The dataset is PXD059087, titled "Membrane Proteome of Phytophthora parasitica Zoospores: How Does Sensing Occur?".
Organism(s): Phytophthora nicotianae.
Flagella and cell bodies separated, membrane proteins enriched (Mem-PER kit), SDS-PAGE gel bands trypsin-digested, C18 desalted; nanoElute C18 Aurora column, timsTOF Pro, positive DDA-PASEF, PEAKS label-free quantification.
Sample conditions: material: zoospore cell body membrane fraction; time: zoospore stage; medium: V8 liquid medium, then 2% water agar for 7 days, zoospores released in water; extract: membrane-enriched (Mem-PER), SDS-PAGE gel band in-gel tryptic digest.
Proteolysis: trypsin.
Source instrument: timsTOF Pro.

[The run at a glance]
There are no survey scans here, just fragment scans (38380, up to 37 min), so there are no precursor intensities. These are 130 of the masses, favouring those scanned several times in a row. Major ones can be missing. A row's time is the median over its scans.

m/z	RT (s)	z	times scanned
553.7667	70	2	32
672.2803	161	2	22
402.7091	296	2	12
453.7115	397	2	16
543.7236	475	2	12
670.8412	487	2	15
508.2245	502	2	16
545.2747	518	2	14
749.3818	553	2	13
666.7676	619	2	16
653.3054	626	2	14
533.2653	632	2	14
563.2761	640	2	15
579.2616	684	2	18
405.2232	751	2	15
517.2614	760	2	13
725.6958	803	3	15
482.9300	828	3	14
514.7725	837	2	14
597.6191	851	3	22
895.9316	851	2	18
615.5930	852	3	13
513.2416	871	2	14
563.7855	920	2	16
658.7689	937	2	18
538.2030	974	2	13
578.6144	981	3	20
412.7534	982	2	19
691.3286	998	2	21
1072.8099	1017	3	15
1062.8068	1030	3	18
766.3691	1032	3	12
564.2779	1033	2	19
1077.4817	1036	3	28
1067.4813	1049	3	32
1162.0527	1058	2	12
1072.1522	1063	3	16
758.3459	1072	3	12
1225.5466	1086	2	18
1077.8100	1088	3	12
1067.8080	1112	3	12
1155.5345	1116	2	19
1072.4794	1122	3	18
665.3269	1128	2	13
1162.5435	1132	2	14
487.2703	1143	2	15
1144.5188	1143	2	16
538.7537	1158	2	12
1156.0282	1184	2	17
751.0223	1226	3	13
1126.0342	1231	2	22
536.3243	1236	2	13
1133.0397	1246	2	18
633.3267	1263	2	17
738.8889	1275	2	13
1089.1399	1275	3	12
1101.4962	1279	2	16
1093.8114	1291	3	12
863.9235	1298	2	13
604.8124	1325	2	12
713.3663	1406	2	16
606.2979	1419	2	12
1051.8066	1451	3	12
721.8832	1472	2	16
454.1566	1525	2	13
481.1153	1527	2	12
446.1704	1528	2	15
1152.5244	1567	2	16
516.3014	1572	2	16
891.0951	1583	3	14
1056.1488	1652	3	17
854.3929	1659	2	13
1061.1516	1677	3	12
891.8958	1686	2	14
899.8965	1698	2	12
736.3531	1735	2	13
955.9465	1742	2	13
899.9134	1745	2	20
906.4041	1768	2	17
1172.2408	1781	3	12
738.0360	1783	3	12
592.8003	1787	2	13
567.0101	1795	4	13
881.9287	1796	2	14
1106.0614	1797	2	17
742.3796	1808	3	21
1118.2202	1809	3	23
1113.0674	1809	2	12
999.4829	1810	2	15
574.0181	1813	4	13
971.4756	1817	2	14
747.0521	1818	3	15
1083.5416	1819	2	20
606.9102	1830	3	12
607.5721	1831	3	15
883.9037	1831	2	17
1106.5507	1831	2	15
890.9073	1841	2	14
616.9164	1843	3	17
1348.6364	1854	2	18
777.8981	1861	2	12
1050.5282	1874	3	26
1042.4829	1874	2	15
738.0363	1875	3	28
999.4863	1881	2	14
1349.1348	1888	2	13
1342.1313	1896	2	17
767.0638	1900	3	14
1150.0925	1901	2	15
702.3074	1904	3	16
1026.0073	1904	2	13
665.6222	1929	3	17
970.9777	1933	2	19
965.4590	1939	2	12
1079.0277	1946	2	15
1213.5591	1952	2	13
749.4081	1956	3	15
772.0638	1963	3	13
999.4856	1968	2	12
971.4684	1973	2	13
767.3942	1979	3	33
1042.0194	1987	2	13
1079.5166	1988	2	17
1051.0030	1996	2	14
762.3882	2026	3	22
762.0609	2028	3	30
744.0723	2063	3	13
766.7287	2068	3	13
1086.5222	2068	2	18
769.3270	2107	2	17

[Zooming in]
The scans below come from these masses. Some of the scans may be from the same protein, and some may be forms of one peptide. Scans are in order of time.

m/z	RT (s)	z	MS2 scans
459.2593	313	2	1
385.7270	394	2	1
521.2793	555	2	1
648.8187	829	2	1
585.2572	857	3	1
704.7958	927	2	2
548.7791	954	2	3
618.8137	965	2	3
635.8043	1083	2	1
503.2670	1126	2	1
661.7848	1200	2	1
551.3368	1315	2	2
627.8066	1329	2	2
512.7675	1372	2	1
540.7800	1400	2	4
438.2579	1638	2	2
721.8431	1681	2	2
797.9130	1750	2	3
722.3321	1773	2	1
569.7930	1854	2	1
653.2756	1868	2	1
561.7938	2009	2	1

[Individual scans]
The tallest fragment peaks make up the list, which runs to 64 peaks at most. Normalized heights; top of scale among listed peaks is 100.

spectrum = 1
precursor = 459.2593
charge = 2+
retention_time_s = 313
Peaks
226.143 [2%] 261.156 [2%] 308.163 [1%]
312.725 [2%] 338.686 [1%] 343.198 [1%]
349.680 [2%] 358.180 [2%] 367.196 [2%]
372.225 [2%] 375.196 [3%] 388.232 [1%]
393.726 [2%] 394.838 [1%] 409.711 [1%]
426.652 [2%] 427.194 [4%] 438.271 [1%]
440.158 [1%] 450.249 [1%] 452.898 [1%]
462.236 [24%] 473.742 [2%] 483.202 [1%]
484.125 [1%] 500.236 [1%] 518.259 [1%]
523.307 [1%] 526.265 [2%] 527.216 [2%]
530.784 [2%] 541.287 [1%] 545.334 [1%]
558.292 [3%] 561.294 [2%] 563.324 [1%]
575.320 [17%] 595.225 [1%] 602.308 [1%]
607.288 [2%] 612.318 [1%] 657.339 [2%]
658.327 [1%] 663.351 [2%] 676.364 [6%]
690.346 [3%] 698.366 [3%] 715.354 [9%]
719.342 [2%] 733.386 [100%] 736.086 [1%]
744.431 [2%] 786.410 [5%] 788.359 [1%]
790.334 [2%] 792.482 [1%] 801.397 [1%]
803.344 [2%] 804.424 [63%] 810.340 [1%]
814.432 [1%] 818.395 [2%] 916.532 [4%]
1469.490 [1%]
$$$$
Explained peaks:
mz,ion
733.386,y8
804.424,y9
462.236,y5
575.320,y6
676.364,y7
786.410,y9-H2O
375.196,y4
558.292,y6-NH3
261.156,y2
367.196,y8++
438.271,b5-H2O
343.198,b4
338.686,y7++
450.249,precursor-H2O++
First choice: LAGTLSGGNK, probability 0.99

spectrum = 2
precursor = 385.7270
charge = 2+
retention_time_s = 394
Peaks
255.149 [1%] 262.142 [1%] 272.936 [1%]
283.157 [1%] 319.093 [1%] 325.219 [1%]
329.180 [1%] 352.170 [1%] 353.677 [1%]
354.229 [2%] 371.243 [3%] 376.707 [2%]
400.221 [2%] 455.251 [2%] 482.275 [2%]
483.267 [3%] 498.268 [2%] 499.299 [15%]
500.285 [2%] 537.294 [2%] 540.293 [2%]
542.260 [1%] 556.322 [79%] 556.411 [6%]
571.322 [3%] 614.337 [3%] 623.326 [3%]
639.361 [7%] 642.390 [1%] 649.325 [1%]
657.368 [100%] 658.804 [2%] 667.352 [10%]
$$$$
Explained peaks:
mz,ion
657.368,y6
556.322,y5
499.299,y4
639.361,y6-H2O
371.243,y3
400.221,b4
482.275,y4-NH3
255.149,y2-NH3
First choice: LTGQVPR, probability 0.90

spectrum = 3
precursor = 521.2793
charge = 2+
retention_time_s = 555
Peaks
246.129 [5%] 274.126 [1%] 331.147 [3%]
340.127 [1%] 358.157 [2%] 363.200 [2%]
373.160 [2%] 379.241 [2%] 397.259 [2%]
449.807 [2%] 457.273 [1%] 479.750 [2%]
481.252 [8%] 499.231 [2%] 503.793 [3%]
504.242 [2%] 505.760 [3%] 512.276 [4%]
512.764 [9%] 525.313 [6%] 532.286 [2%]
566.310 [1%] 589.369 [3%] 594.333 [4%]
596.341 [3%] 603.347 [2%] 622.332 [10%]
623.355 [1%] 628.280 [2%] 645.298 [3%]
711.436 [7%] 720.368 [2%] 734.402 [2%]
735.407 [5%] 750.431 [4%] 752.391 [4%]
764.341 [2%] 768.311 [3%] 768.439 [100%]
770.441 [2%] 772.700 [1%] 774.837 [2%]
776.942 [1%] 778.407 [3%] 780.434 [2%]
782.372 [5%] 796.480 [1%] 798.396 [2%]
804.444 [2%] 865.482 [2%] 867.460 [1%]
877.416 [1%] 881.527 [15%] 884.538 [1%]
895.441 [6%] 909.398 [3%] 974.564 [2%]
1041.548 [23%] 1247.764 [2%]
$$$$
Explained peaks:
mz,ion
768.439,y7
881.527,y8
512.764,precursor-NH3++
895.441,b8
525.313,y4
246.129,a2
782.372,b7
512.276,precursor-H2O++
750.431,y7-H2O
645.298,b6
331.147,b3
499.231,b5-H2O
397.259,y3
628.280,b6-NH3
764.341,b7-H2O
867.460,a8
274.126,b2
First choice: C(cam)LGSVQHLK, probability 0.99

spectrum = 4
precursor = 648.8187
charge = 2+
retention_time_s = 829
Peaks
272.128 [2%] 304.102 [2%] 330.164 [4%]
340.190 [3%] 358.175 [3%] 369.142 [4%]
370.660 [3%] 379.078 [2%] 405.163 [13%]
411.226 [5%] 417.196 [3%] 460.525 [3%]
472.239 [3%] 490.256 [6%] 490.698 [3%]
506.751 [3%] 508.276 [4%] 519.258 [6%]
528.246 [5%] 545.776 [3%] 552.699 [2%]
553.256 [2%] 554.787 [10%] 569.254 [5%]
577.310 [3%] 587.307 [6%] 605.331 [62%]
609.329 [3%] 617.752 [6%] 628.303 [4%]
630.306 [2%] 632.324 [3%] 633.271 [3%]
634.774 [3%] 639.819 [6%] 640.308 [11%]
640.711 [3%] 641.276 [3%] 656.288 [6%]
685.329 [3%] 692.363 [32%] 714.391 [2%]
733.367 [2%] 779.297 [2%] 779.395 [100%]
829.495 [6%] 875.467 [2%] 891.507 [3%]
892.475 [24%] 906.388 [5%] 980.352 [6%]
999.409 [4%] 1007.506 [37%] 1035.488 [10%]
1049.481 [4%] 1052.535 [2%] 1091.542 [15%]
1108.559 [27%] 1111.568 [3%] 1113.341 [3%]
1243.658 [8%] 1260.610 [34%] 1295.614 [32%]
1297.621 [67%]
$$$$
Explained peaks:
mz,ion
779.395,y7
605.331,y5
1007.506,y9
692.363,y6
1108.559,y10
892.475,y8
405.163,b4
640.308,precursor-NH3++
639.819,precursor-H2O++
411.226,y3
330.164,int. TDI
1049.481,b10
508.276,y4
545.776,y10-H2O++
358.175,int. PPY
417.196,int. STDI
272.128,b3-H2O
First choice: TSTDISSPPYTK, probability 0.99

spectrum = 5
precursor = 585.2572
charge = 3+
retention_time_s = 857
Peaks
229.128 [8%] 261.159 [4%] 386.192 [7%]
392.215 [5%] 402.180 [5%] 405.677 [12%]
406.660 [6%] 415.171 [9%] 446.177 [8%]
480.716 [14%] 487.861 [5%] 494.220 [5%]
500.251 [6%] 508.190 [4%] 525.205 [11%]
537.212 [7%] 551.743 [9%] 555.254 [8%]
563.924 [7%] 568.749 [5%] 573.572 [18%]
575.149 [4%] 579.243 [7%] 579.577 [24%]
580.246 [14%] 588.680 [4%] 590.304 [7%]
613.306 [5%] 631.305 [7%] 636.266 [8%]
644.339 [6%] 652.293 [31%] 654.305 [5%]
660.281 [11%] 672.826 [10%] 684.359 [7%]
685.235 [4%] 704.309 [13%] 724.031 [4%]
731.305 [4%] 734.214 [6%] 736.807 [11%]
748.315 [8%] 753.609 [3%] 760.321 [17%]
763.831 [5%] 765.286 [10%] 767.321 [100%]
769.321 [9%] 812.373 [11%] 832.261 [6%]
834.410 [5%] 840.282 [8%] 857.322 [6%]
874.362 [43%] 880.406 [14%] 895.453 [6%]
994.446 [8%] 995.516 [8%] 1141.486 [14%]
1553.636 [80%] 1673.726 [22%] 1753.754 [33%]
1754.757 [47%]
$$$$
Explained peaks:
mz,ion
767.321,y6
1553.636,y12
1754.757,precursor M+1
874.362,b7
1753.754,precursor
652.293,y5
579.577,precursor-NH3+++
760.321,b6
880.406,y7
1141.486,y9
551.743,b9++
994.446,y8
563.924,precursor-CH4SO+++
579.243,precursor-H2O+++
857.322,b7-NH3
494.220,b8++
261.159,y2
First choice: SLM(ox)HQM(ox)NLDDFENK, probability 0.99

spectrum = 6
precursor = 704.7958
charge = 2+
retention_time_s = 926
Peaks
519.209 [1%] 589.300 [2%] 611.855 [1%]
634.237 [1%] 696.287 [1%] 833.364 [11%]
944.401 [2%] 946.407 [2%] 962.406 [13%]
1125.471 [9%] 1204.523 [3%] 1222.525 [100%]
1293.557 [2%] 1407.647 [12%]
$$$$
Explained peaks:
mz,ion
1222.525,y10
962.406,y8
833.364,y7
1125.471,y9
1204.523,y10-H2O
1293.557,y11
589.300,y5
944.401,y8-H2O
634.237,int. PYEED
696.287,precursor-NH3++
519.209,int. PYEE
First choice: DAPYEEDEDVAR, probability 0.99

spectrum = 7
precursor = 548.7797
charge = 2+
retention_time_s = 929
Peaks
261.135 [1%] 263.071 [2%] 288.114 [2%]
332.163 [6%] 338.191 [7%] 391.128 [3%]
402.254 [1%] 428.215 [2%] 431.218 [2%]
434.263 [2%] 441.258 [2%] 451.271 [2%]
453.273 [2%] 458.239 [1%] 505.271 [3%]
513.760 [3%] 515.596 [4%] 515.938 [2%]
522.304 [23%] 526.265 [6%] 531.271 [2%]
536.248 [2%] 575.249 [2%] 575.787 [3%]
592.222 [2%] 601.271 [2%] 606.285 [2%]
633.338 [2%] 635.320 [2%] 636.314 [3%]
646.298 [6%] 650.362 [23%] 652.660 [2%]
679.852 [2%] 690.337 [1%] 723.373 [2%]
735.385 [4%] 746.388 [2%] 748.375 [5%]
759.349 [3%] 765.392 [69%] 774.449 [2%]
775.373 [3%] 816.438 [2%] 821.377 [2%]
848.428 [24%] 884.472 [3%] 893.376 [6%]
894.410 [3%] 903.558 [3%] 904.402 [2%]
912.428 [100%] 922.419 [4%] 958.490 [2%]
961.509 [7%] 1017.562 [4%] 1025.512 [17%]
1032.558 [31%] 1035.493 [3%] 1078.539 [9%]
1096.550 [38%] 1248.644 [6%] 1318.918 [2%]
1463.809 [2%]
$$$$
Explained peaks:
mz,ion
912.428,y7
765.392,y6
1096.550,precursor
848.428,y7-CH4SO
650.362,y5
522.304,y4
1025.512,y8
961.509,y8-CH4SO
646.298,b6
332.163,b3
748.375,y6-NH3
505.271,y4-NH3
894.410,y7-H2O
391.128,int. M(ox)DQ
633.338,y5-NH3
451.271,y3
428.215,int. DQAL
575.249,b5
263.071,int. M(ox)D
First choice: ALM(ox)DQALYR, probability 0.65; alternatively ALM(ox)DQAIYR, probability 0.35
Leucine and isoleucine cannot be told apart here.

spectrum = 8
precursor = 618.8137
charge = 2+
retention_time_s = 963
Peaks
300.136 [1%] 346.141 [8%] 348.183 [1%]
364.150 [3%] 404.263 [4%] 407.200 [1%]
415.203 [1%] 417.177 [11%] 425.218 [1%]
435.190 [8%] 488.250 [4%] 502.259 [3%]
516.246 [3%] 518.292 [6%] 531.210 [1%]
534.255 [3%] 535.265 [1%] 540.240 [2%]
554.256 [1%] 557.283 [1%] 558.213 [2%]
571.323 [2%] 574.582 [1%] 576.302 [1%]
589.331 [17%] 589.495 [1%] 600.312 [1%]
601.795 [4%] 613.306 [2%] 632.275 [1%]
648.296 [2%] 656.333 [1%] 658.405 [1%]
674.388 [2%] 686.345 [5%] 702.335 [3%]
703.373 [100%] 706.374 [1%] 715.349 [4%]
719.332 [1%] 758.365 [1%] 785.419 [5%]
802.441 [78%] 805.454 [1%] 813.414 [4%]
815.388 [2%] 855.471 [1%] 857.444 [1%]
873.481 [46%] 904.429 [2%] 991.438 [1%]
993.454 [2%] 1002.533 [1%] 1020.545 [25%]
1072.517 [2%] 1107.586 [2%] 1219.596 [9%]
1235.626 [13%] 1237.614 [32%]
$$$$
Explained peaks:
mz,ion
703.373,y7
802.441,y8
873.481,y9
1020.545,y10
589.331,y6
417.177,b4-H2O
435.190,b4
346.141,b3-H2O
518.292,y5
785.419,y8-NH3
686.345,y7-NH3
502.259,y10-NH3++
364.150,b3
516.246,b5-H2O
534.255,b5
648.296,b6
1072.517,b11-H2O
571.323,y6-H2O
1107.586,y11
719.332,b7
855.471,y9-H2O
991.438,b10
1002.533,y10-H2O
First choice: ESFAVNANTGVK, probability 0.99

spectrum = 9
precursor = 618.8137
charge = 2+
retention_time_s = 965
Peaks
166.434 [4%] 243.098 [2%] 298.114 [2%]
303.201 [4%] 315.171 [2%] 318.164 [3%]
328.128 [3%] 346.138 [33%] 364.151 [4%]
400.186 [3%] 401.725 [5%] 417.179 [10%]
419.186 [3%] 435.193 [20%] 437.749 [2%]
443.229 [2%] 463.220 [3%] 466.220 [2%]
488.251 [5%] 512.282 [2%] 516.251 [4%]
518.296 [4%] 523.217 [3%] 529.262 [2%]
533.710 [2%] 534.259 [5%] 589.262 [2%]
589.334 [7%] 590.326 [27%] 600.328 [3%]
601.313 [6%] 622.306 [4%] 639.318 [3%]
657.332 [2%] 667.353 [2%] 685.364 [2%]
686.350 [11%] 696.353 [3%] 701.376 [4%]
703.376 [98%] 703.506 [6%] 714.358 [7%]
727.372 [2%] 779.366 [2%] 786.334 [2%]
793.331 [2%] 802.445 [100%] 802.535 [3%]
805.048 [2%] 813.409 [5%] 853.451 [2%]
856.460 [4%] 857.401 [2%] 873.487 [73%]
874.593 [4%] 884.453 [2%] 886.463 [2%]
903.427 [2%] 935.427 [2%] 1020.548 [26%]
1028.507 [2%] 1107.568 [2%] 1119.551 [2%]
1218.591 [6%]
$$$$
The same precursor as scan 8 and at about the same time. The peaks in common include that scan's b5, y5, y6, y7, y8, y9, y10 and y11.
Explained peaks:
mz,ion
802.445,y8
703.376,y7
873.487,y9
346.138,b3-H2O
1020.548,y10
435.193,b4
686.350,y7-NH3
417.179,b4-H2O
589.334,y6
534.259,b5
401.725,y8++
518.296,y5
303.201,y3
364.151,b3
856.460,y9-NH3
516.251,b5-H2O
685.364,y7-H2O
1107.568,y11
First choice: ESFAVNANTGVK, probability 0.99

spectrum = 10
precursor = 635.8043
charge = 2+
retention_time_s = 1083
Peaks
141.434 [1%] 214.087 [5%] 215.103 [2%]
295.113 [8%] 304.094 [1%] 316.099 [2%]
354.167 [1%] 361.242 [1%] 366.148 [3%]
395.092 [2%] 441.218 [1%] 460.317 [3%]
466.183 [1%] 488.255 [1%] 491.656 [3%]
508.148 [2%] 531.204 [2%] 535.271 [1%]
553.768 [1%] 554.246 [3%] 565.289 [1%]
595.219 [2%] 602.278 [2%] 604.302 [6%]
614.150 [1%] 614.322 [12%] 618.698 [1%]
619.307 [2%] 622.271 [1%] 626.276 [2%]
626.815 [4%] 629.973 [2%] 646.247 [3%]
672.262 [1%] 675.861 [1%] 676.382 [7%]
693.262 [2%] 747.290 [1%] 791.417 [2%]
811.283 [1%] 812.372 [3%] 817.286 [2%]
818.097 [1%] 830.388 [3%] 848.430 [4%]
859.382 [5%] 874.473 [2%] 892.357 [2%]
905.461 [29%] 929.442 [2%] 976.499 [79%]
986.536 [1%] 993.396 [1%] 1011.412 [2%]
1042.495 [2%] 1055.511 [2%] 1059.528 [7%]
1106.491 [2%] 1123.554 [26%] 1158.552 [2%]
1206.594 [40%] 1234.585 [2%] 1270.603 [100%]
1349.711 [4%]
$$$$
Explained peaks:
mz,ion
1270.603,precursor
976.499,y10
905.461,y9
295.113,b2
1059.528,y11-CH4SO
676.382,y6
848.430,y8
460.317,y4
366.148,b3
892.357,b9-H2O
791.417,y7
1106.491,b11-H2O
1011.412,b10
595.219,b6
993.396,b10-H2O
811.283,b8
361.242,y3
First choice: FM(ox)AGGDTDVTLK, probability 0.99

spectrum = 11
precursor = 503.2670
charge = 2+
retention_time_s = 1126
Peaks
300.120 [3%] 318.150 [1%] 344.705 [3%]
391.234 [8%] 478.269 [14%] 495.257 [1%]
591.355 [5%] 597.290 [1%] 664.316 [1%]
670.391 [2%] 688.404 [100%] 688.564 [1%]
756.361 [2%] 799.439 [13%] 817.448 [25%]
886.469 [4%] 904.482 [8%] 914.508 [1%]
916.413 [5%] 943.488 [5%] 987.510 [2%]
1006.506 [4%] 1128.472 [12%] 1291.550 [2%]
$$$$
Explained peaks:
mz,ion
688.404,y6
817.448,y7
478.269,y4
799.439,y7-H2O
904.482,y8
391.234,y3
591.355,y5
886.469,y8-H2O
300.120,b3-H2O
344.705,y6++
670.391,y6-H2O
597.290,b6-H2O
First choice: TSEPISPFK, probability 0.99

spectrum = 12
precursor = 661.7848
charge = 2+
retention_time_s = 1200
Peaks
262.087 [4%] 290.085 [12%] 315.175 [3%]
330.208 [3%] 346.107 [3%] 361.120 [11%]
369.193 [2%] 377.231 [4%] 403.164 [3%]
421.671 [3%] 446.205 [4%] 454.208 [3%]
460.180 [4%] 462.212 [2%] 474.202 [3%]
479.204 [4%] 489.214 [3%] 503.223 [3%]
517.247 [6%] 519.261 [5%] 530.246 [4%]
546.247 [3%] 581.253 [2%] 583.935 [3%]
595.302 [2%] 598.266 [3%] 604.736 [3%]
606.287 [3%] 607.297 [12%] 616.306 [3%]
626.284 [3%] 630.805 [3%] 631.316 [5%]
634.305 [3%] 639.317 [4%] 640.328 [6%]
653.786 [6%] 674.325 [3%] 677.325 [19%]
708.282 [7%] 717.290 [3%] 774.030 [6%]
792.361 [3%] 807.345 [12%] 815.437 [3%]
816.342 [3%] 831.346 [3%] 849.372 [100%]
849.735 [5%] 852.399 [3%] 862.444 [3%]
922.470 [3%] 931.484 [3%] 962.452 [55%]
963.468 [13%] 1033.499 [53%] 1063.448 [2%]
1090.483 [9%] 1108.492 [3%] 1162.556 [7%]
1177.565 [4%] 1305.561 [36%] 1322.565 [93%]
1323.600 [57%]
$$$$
Explained peaks:
mz,ion
849.372,y8
1322.565,precursor
962.452,y9
1033.499,y10
677.325,y6
290.085,b2
361.120,b3
1162.556,y11
517.247,y10++
519.261,y4
262.087,a2
446.205,a4
792.361,y7
717.290,b7
606.287,y5
474.202,b4
First choice: C(cam)EALGDASWADK, probability 0.99

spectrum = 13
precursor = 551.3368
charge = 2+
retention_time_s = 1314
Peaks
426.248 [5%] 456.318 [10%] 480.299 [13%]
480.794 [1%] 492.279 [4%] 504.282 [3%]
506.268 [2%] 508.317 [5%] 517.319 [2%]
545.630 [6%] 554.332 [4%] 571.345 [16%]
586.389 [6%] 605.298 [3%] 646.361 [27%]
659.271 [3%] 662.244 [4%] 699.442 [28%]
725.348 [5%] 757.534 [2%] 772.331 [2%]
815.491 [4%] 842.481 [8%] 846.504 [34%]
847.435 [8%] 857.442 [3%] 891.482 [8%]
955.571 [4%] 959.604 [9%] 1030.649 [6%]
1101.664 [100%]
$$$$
Explained peaks:
mz,ion
1101.664,precursor
846.504,y7
699.442,y6
646.361,b6
571.345,y5
480.299,y8++
456.318,y4
959.604,y8
842.481,b8
1030.649,y9
955.571,b9
504.282,int. IFKD
First choice: AAIFKDPVLK, probability 0.99

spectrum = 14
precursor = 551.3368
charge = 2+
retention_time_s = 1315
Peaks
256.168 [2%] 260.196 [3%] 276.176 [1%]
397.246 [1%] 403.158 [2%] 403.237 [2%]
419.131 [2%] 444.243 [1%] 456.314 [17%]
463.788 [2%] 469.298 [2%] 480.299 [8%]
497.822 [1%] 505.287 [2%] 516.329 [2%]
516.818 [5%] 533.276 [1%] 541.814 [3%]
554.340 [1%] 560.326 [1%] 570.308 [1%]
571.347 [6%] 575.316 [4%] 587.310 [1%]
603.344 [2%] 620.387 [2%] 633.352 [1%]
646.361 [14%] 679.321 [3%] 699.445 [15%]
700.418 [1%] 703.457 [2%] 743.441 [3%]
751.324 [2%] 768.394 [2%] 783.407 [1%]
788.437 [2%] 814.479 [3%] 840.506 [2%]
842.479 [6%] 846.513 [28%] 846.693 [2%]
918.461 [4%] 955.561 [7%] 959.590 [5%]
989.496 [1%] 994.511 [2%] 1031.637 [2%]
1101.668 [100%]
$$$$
Same precursor as scan 13 and at about the same time. The peaks in common include that scan's b8, b9, y4, y5, y6, y7, y8 and y8++.
Explained peaks:
mz,ion
1101.668,precursor
846.513,y7
456.314,y4
699.445,y6
646.361,b6
480.299,y8++
955.561,b9
571.347,y5
842.479,b8
959.590,y8
260.196,y2
814.479,a8
403.237,b4
256.168,b3
First choice: AAIFKDPVLK, probability 0.99

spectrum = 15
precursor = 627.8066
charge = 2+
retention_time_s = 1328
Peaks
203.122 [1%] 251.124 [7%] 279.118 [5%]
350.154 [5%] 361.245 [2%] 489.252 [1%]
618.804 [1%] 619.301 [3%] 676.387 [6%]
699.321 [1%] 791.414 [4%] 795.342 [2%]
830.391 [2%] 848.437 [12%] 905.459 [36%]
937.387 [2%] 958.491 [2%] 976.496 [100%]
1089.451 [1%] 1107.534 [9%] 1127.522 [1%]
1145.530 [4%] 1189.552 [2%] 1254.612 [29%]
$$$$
Against scan 10, the neutral mass is about 16.00 Da lighter. The peaks in common include scan 10's y3, y6, y7, y8, y9 and y10. Shifted by that mass: scan 10's b2 to 279.118, b3 to 350.154.
Explained peaks:
mz,ion
976.496,y10
905.459,y9
1254.612,precursor
848.437,y8
1107.534,y11
251.124,a2
676.387,y6
279.118,b2
350.154,b3
791.414,y7
361.245,y3
958.491,y10-H2O
618.804,precursor-H2O++
First choice: FMAGGDTDVTLK, probability 0.99

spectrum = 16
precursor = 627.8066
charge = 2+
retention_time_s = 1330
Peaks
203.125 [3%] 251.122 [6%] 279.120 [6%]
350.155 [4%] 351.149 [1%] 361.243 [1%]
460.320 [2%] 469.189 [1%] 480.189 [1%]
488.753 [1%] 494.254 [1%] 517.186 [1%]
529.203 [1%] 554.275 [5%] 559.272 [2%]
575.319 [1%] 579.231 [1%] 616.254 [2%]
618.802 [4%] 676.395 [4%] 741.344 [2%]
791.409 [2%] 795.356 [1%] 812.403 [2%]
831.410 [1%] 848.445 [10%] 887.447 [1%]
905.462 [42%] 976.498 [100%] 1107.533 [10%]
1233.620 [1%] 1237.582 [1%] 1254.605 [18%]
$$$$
The same precursor as scan 15 and at about the same time. Recurring here: that scan's b3, y3, y6, y7, y8, y9, y10 and y11.
Explained peaks:
mz,ion
976.498,y10
905.462,y9
1254.605,precursor
1107.533,y11
848.445,y8
279.120,b2
251.122,a2
554.275,y11++
676.395,y6
618.802,precursor-H2O++
350.155,b3
460.320,y4
791.409,y7
488.753,y10++
361.243,y3
887.447,y9-H2O
579.231,b6
831.410,y8-NH3
First choice: FMAGGDTDVTLK, probability 0.99

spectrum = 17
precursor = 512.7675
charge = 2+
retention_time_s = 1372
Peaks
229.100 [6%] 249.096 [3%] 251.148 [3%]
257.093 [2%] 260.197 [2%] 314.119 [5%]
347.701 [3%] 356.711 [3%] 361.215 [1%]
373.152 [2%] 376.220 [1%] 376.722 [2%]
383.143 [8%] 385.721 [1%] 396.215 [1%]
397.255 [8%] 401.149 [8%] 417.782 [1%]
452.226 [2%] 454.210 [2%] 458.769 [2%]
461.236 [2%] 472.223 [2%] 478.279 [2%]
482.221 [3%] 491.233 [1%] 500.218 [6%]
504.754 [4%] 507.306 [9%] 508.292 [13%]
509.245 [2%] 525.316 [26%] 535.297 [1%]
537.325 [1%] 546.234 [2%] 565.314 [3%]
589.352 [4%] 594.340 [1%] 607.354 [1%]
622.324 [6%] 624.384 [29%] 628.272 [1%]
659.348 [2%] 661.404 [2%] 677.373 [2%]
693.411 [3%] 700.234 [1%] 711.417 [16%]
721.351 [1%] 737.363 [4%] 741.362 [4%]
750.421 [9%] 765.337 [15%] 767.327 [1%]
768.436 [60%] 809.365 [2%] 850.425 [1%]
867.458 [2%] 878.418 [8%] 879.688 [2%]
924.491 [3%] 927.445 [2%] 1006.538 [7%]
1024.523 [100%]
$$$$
Compared with scan 3, the neutral mass is about 17.02 Da lighter. Shared peaks include scan 3's y3, y4 and y7. Moved by the same mass: scan 3's b3 to 314.119, b6 to 628.272, b7 to 765.337, b8 to 878.418.
Explained peaks:
mz,ion
1024.523,precursor
768.436,y7
624.384,y5
525.316,y4
711.417,y6
765.337,b7
508.292,y4-NH3
507.306,y4-H2O
750.421,y7-H2O
401.149,b4
878.418,b8
397.255,y3
383.143,b4-H2O
500.218,b5
229.100,a2
314.119,b3
693.411,y6-H2O
347.701,y6-NH3++
251.148,int. HL
257.093,b2
478.279,int. VQHL
260.197,y2
472.223,a5
452.226,int. SVQH
373.152,a4
628.272,b6
850.425,a8
607.354,y5-NH3
First choice: C(pyrocam)LGSVQHLK, probability 0.75

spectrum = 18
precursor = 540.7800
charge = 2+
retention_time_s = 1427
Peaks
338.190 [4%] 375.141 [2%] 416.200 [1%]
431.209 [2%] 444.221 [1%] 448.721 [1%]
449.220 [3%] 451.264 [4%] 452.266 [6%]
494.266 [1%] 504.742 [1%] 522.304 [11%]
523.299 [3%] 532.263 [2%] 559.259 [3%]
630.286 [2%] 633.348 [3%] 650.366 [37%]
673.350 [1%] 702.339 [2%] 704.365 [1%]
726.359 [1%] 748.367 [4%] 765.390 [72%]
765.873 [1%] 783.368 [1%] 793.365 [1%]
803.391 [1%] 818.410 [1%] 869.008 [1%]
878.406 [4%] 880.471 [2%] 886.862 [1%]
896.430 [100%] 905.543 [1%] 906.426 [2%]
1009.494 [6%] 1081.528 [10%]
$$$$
Explained peaks:
mz,ion
896.430,y7
765.390,y6
650.366,y5
522.304,y4
1009.494,y8
748.367,y6-NH3
451.264,y3
878.406,y7-H2O
559.259,b5
633.348,y5-NH3
532.263,precursor-NH3++
906.426,b8
630.286,b6
448.721,y7++
726.359,b7-NH3
First choice: ALMDQALYR, probability 0.65; alternatively ALMDQAIYR, probability 0.35
Leucine and isoleucine cannot be told apart here.

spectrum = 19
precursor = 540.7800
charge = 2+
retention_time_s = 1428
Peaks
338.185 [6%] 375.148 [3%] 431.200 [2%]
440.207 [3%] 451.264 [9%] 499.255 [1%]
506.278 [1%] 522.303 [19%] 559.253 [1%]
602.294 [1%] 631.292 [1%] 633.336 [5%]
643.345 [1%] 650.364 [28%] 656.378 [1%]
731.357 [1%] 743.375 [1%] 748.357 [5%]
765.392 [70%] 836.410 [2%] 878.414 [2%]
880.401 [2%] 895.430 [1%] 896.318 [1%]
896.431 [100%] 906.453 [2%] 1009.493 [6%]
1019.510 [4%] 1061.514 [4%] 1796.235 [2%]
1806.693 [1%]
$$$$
Explained peaks:
mz,ion
896.431,y7
765.392,y6
650.364,y5
522.303,y4
451.264,y3
338.185,y2
633.336,y5-NH3
748.357,y6-NH3
440.207,y7-NH3++
431.200,b4
906.453,b8
878.414,y7-H2O
743.375,b7
559.253,b5
First choice: ALMDQALYR, probability 0.65; alternatively ALMDQAIYR, probability 0.35
Leucine and isoleucine cannot be told apart here.

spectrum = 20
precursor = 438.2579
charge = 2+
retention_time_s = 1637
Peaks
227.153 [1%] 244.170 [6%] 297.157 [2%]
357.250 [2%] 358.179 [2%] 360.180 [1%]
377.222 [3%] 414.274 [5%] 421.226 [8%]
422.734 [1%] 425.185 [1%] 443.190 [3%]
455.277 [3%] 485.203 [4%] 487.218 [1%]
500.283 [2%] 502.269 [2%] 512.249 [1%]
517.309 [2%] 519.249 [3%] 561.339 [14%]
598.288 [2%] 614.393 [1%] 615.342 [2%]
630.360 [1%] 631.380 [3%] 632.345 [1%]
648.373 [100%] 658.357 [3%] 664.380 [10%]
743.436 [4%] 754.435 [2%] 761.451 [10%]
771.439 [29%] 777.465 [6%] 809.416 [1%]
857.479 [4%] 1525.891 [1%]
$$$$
Explained peaks:
mz,ion
648.373,y6
561.339,y5
761.451,y7
244.170,y2
414.274,y4
743.436,y7-H2O
519.249,b5
357.250,y3
297.157,b3-H2O
630.360,y6-H2O
632.345,b6
First choice: NLSFGLPK, probability 0.90

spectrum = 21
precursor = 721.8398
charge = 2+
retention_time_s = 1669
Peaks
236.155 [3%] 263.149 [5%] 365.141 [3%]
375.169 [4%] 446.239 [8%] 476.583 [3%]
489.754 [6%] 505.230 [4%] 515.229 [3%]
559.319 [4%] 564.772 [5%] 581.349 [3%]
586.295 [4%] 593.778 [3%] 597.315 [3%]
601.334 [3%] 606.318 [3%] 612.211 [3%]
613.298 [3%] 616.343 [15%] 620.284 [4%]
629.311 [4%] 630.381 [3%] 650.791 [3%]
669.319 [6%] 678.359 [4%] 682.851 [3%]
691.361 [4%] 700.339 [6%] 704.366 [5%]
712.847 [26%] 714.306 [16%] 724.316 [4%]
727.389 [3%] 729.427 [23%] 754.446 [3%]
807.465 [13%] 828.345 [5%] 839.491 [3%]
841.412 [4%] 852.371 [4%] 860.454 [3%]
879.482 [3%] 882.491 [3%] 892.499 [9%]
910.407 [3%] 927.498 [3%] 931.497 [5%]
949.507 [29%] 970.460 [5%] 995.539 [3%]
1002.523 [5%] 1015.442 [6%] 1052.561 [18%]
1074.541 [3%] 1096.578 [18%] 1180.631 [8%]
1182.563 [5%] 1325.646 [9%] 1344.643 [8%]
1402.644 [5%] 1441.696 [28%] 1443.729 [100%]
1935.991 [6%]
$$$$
Explained peaks:
mz,ion
949.507,y10
712.847,precursor-H2O++
729.427,y8
1096.578,y11
616.343,y7
892.499,y9
446.239,y5
620.284,y12-NH3++
559.319,y6
First choice: GEC(cam)FGYLGINGAGK, probability 0.99

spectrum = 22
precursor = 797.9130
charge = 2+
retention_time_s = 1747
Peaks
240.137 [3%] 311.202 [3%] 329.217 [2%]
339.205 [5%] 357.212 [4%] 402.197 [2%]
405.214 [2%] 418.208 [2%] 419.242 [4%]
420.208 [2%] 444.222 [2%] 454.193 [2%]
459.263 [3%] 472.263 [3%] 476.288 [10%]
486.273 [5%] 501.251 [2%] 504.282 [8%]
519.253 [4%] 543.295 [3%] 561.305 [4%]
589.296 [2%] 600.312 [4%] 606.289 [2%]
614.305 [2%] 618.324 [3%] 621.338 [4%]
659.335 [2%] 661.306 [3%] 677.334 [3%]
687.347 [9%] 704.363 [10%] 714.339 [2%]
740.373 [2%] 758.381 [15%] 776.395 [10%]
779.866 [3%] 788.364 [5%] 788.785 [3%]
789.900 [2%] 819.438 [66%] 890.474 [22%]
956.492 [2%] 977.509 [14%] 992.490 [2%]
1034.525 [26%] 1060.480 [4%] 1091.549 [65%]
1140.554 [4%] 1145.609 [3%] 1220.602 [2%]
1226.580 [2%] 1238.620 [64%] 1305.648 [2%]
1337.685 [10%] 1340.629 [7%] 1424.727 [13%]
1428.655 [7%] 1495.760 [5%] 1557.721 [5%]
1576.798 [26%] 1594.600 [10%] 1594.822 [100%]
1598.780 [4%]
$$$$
Explained peaks:
mz,ion
1594.822,precursor
819.438,y7
1091.549,y11
1238.620,y12
1034.525,y10
890.474,y8
758.381,b9-H2O
977.509,y9
1424.727,y14
776.395,b9
1337.685,y13
476.288,a5
687.347,b8-H2O
504.282,b5
1495.760,y15
486.273,b5-H2O
339.205,b4-H2O
357.212,b4
561.305,b6
419.242,y3
621.338,y5
600.312,b7-H2O
240.137,b3-H2O
618.324,b7
543.295,b6-H2O
1220.602,y12-H2O
1305.648,b14-H2O
405.214,int. ASVF
956.492,b11-H2O
329.217,a4
First choice: VASVFGGSAPTTTFPR, probability 0.99

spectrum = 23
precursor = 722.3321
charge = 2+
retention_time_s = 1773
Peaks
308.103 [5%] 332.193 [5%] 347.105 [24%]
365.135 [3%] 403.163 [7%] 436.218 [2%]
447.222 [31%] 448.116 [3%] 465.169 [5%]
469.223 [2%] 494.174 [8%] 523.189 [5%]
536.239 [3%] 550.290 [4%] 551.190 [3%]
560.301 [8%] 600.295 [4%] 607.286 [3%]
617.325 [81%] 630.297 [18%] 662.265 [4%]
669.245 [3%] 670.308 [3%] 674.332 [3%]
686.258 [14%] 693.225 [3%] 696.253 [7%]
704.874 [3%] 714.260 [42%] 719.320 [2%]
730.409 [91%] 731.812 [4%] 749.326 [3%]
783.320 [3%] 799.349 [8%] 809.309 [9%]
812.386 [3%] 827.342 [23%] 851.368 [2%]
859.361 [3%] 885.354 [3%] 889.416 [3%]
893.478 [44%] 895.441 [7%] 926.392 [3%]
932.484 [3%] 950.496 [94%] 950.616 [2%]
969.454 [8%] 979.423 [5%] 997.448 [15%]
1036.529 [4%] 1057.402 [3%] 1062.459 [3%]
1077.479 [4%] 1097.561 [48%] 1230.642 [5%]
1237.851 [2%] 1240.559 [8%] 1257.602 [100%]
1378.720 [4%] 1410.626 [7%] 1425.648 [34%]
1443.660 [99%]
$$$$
Relative to scan 21, the neutral mass is about 0.98 Da heavier. Moved by the same mass: scan 21's y5 to 447.222, y6 to 560.301, y7 to 617.325, y8 to 730.409, y9 to 893.478.
Explained peaks:
mz,ion
1257.602,y12
1443.660,precursor
950.496,y10
730.409,y8
617.325,y7
1097.561,y11
893.478,y9
714.260,b6
447.222,y5
347.105,b3
827.342,b7
997.448,b9
686.258,a6
494.174,b4
560.301,y6
1240.559,y12-NH3
799.349,a7
969.454,a9
696.253,b6-H2O
332.193,y4
979.423,b9-H2O
600.295,y7-NH3
551.190,b5
First choice: GEC(cam)FGYLGIN(deam)GAGK, probability 0.99

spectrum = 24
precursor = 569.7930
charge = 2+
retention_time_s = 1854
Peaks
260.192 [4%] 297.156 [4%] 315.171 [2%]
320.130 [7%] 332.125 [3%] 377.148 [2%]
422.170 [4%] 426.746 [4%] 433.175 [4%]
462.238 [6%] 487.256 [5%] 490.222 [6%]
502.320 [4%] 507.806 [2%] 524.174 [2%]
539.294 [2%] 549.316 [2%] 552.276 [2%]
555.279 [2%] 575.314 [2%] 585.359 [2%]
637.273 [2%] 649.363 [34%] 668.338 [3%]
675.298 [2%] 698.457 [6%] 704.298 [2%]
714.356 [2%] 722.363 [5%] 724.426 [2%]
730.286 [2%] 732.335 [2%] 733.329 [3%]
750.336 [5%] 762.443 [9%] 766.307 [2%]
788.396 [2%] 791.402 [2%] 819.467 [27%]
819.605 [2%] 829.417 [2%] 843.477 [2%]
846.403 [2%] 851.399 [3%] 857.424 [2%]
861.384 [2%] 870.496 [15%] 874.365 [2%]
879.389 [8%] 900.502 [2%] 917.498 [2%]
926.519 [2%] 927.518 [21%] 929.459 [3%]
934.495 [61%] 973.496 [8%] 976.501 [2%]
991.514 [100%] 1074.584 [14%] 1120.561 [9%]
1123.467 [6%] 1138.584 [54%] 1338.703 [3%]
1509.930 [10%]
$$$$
Explained peaks:
mz,ion
991.514,y9
934.495,y8
1138.584,precursor
649.363,y5
819.467,y7
927.518,y9-CH4SO
870.496,y8-CH4SO
762.443,y6
879.389,b8
973.496,y9-H2O
320.130,b3
490.222,b5
462.238,a5
750.336,b7
487.256,y9-H2O++
502.320,y4
260.192,y2
433.175,int. DGLM(ox)
851.399,a8
861.384,b8-H2O
585.359,y5-CH4SO
377.148,b4
732.335,b7-H2O
637.273,b6
First choice: FGDGLM(ox)LELK, probability 0.99

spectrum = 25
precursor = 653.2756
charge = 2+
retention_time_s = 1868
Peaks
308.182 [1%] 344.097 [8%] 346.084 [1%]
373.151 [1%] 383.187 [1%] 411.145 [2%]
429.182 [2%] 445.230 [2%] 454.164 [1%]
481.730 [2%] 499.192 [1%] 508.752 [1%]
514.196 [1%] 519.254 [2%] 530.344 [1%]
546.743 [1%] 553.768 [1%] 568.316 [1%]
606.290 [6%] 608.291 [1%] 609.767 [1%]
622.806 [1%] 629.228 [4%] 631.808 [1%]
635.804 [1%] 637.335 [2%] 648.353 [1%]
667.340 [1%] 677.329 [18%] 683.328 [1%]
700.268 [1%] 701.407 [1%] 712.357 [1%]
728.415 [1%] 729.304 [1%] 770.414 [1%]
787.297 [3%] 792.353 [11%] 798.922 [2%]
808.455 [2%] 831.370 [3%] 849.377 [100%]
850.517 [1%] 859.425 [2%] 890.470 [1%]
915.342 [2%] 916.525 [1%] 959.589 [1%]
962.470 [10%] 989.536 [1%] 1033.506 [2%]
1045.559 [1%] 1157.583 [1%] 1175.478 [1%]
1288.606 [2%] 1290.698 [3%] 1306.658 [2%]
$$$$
Compared with scan 12, this peptide measures about 17.02 Da lighter. Recurring here: that scan's y4, y5, y6, y7, y8, y9 and y10. Shifted by that mass: that scan's b3 to 344.097, b7 to 700.268.
Explained peaks:
mz,ion
849.377,y8
677.329,y6
792.353,y7
962.470,y9
344.097,b3
606.290,y5
629.228,b6
831.370,y8-H2O
787.297,b8
481.730,y9++
519.254,y4
1033.506,y10
373.151,int. WAD
514.196,b5
700.268,b7
First choice: C(pyrocam)EALGDASWADK, probability 0.75

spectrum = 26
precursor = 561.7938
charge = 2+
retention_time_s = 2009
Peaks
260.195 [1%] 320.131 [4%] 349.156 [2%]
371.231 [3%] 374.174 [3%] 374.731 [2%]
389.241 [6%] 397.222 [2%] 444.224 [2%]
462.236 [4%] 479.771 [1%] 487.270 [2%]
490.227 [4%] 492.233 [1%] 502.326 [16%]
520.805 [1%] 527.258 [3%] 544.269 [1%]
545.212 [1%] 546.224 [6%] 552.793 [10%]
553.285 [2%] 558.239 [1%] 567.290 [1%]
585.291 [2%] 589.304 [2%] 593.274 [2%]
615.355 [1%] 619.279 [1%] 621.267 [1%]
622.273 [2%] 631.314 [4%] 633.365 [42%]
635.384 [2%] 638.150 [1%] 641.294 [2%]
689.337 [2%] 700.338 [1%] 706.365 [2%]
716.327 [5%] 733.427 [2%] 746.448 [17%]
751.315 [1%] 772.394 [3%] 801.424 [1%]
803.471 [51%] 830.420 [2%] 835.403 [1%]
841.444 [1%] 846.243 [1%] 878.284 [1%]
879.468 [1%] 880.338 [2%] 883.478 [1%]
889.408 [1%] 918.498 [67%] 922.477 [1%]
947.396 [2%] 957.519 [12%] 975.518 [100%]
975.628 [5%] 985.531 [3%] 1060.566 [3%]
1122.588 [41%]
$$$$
Compared with scan 24, the neutral mass is about 16.00 Da lighter. Shared peaks include that scan's b5, y2 and y4. Shifted by that mass: scan 24's b6 to 621.267, y5 to 633.365, y6 to 746.448, y7 to 803.471, y8 to 918.498.
Explained peaks:
mz,ion
975.518,y9
918.498,y8
803.471,y7
633.365,y5
1122.588,precursor
746.448,y6
502.326,y4
957.519,y9-H2O
552.793,precursor-H2O++
389.241,y3
490.227,b5
462.236,a5
371.231,y3-H2O
374.174,int. MLE
593.274,a6
553.285,precursor-NH3++
260.195,y2
615.355,y5-H2O
621.267,b6
First choice: FGDGLMLELK, probability 0.99

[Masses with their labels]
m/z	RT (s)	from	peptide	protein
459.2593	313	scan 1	LAGTLSGGNK	ABC transporter domain-containing protein (W2NBW0)
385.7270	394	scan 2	LTGQVPR	ABC transporter domain-containing protein (W2NBW0)
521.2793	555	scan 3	C(cam)LGSVQHLK	ABC transporter domain-containing protein (W2NBW0)
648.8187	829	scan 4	TSTDISSPPYTK	ABC transporter domain-containing protein (W2NBW0)
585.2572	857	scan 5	SLM(ox)HQM(ox)NLDDFENK	ABC transporter domain-containing protein (W2NBW0)
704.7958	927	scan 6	DAPYEEDEDVAR	ABC transporter domain-containing protein (W2NBW0)
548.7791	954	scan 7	ALM(ox)DQALYR (I or L uncertain)	ABC transporter domain-containing protein (W2NBW0)
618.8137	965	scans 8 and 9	ESFAVNANTGVK	ABC transporter domain-containing protein (W2NBW0)
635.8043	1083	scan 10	FM(ox)AGGDTDVTLK	ABC transporter domain-containing protein (W2NBW0)
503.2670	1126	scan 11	TSEPISPFK	ABC transporter domain-containing protein (W2NBW0)
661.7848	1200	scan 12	C(cam)EALGDASWADK	ABC transporter domain-containing protein (W2NBW0)
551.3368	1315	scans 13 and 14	AAIFKDPVLK	ABC transporter domain-containing protein (W2NBW0)
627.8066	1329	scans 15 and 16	FMAGGDTDVTLK	ABC transporter domain-containing protein (W2NBW0)
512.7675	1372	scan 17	C(pyrocam)LGSVQHLK (uncertain)	ABC transporter domain-containing protein (W2NBW0), if the peptide is right
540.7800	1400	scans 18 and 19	ALMDQALYR (I or L uncertain)	ABC transporter domain-containing protein (W2NBW0)
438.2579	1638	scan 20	NLSFGLPK	ABC transporter domain-containing protein (W2NBW0)
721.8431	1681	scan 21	GEC(cam)FGYLGINGAGK	ABC transporter domain-containing protein (W2NBW0)
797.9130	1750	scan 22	VASVFGGSAPTTTFPR	ABC transporter domain-containing protein (W2NBW0)
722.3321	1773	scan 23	GEC(cam)FGYLGIN(deam)GAGK	ABC transporter domain-containing protein (W2NBW0)
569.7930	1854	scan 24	FGDGLM(ox)LELK	ABC transporter domain-containing protein (W2NBW0)
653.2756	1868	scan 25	C(pyrocam)EALGDASWADK (uncertain)	ABC transporter domain-containing protein (W2NBW0), if the peptide is right
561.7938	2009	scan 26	FGDGLMLELK	ABC transporter domain-containing protein (W2NBW0)

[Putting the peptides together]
- Scans 1, 2, 3, 4, 5, 6, 7, 8, 9, 10, 11, 12, 13, 14, 15, 16, 18, 19, 20, 21, 22, 23, 24 and 26: 16 peptides of ABC transporter domain-containing protein (L914_08969, W2NBW0). These scans cover residues 1133-1144, 1235-1255, 1464-1472, 1508-1529, 1562-1583, 1658-1681, 1757-1765, 1768-1777, 1790-1805, 1812-1823, 1868-1879 and 1892-1898 of its 1948 residues. Scans 17 and 25 may belong here too.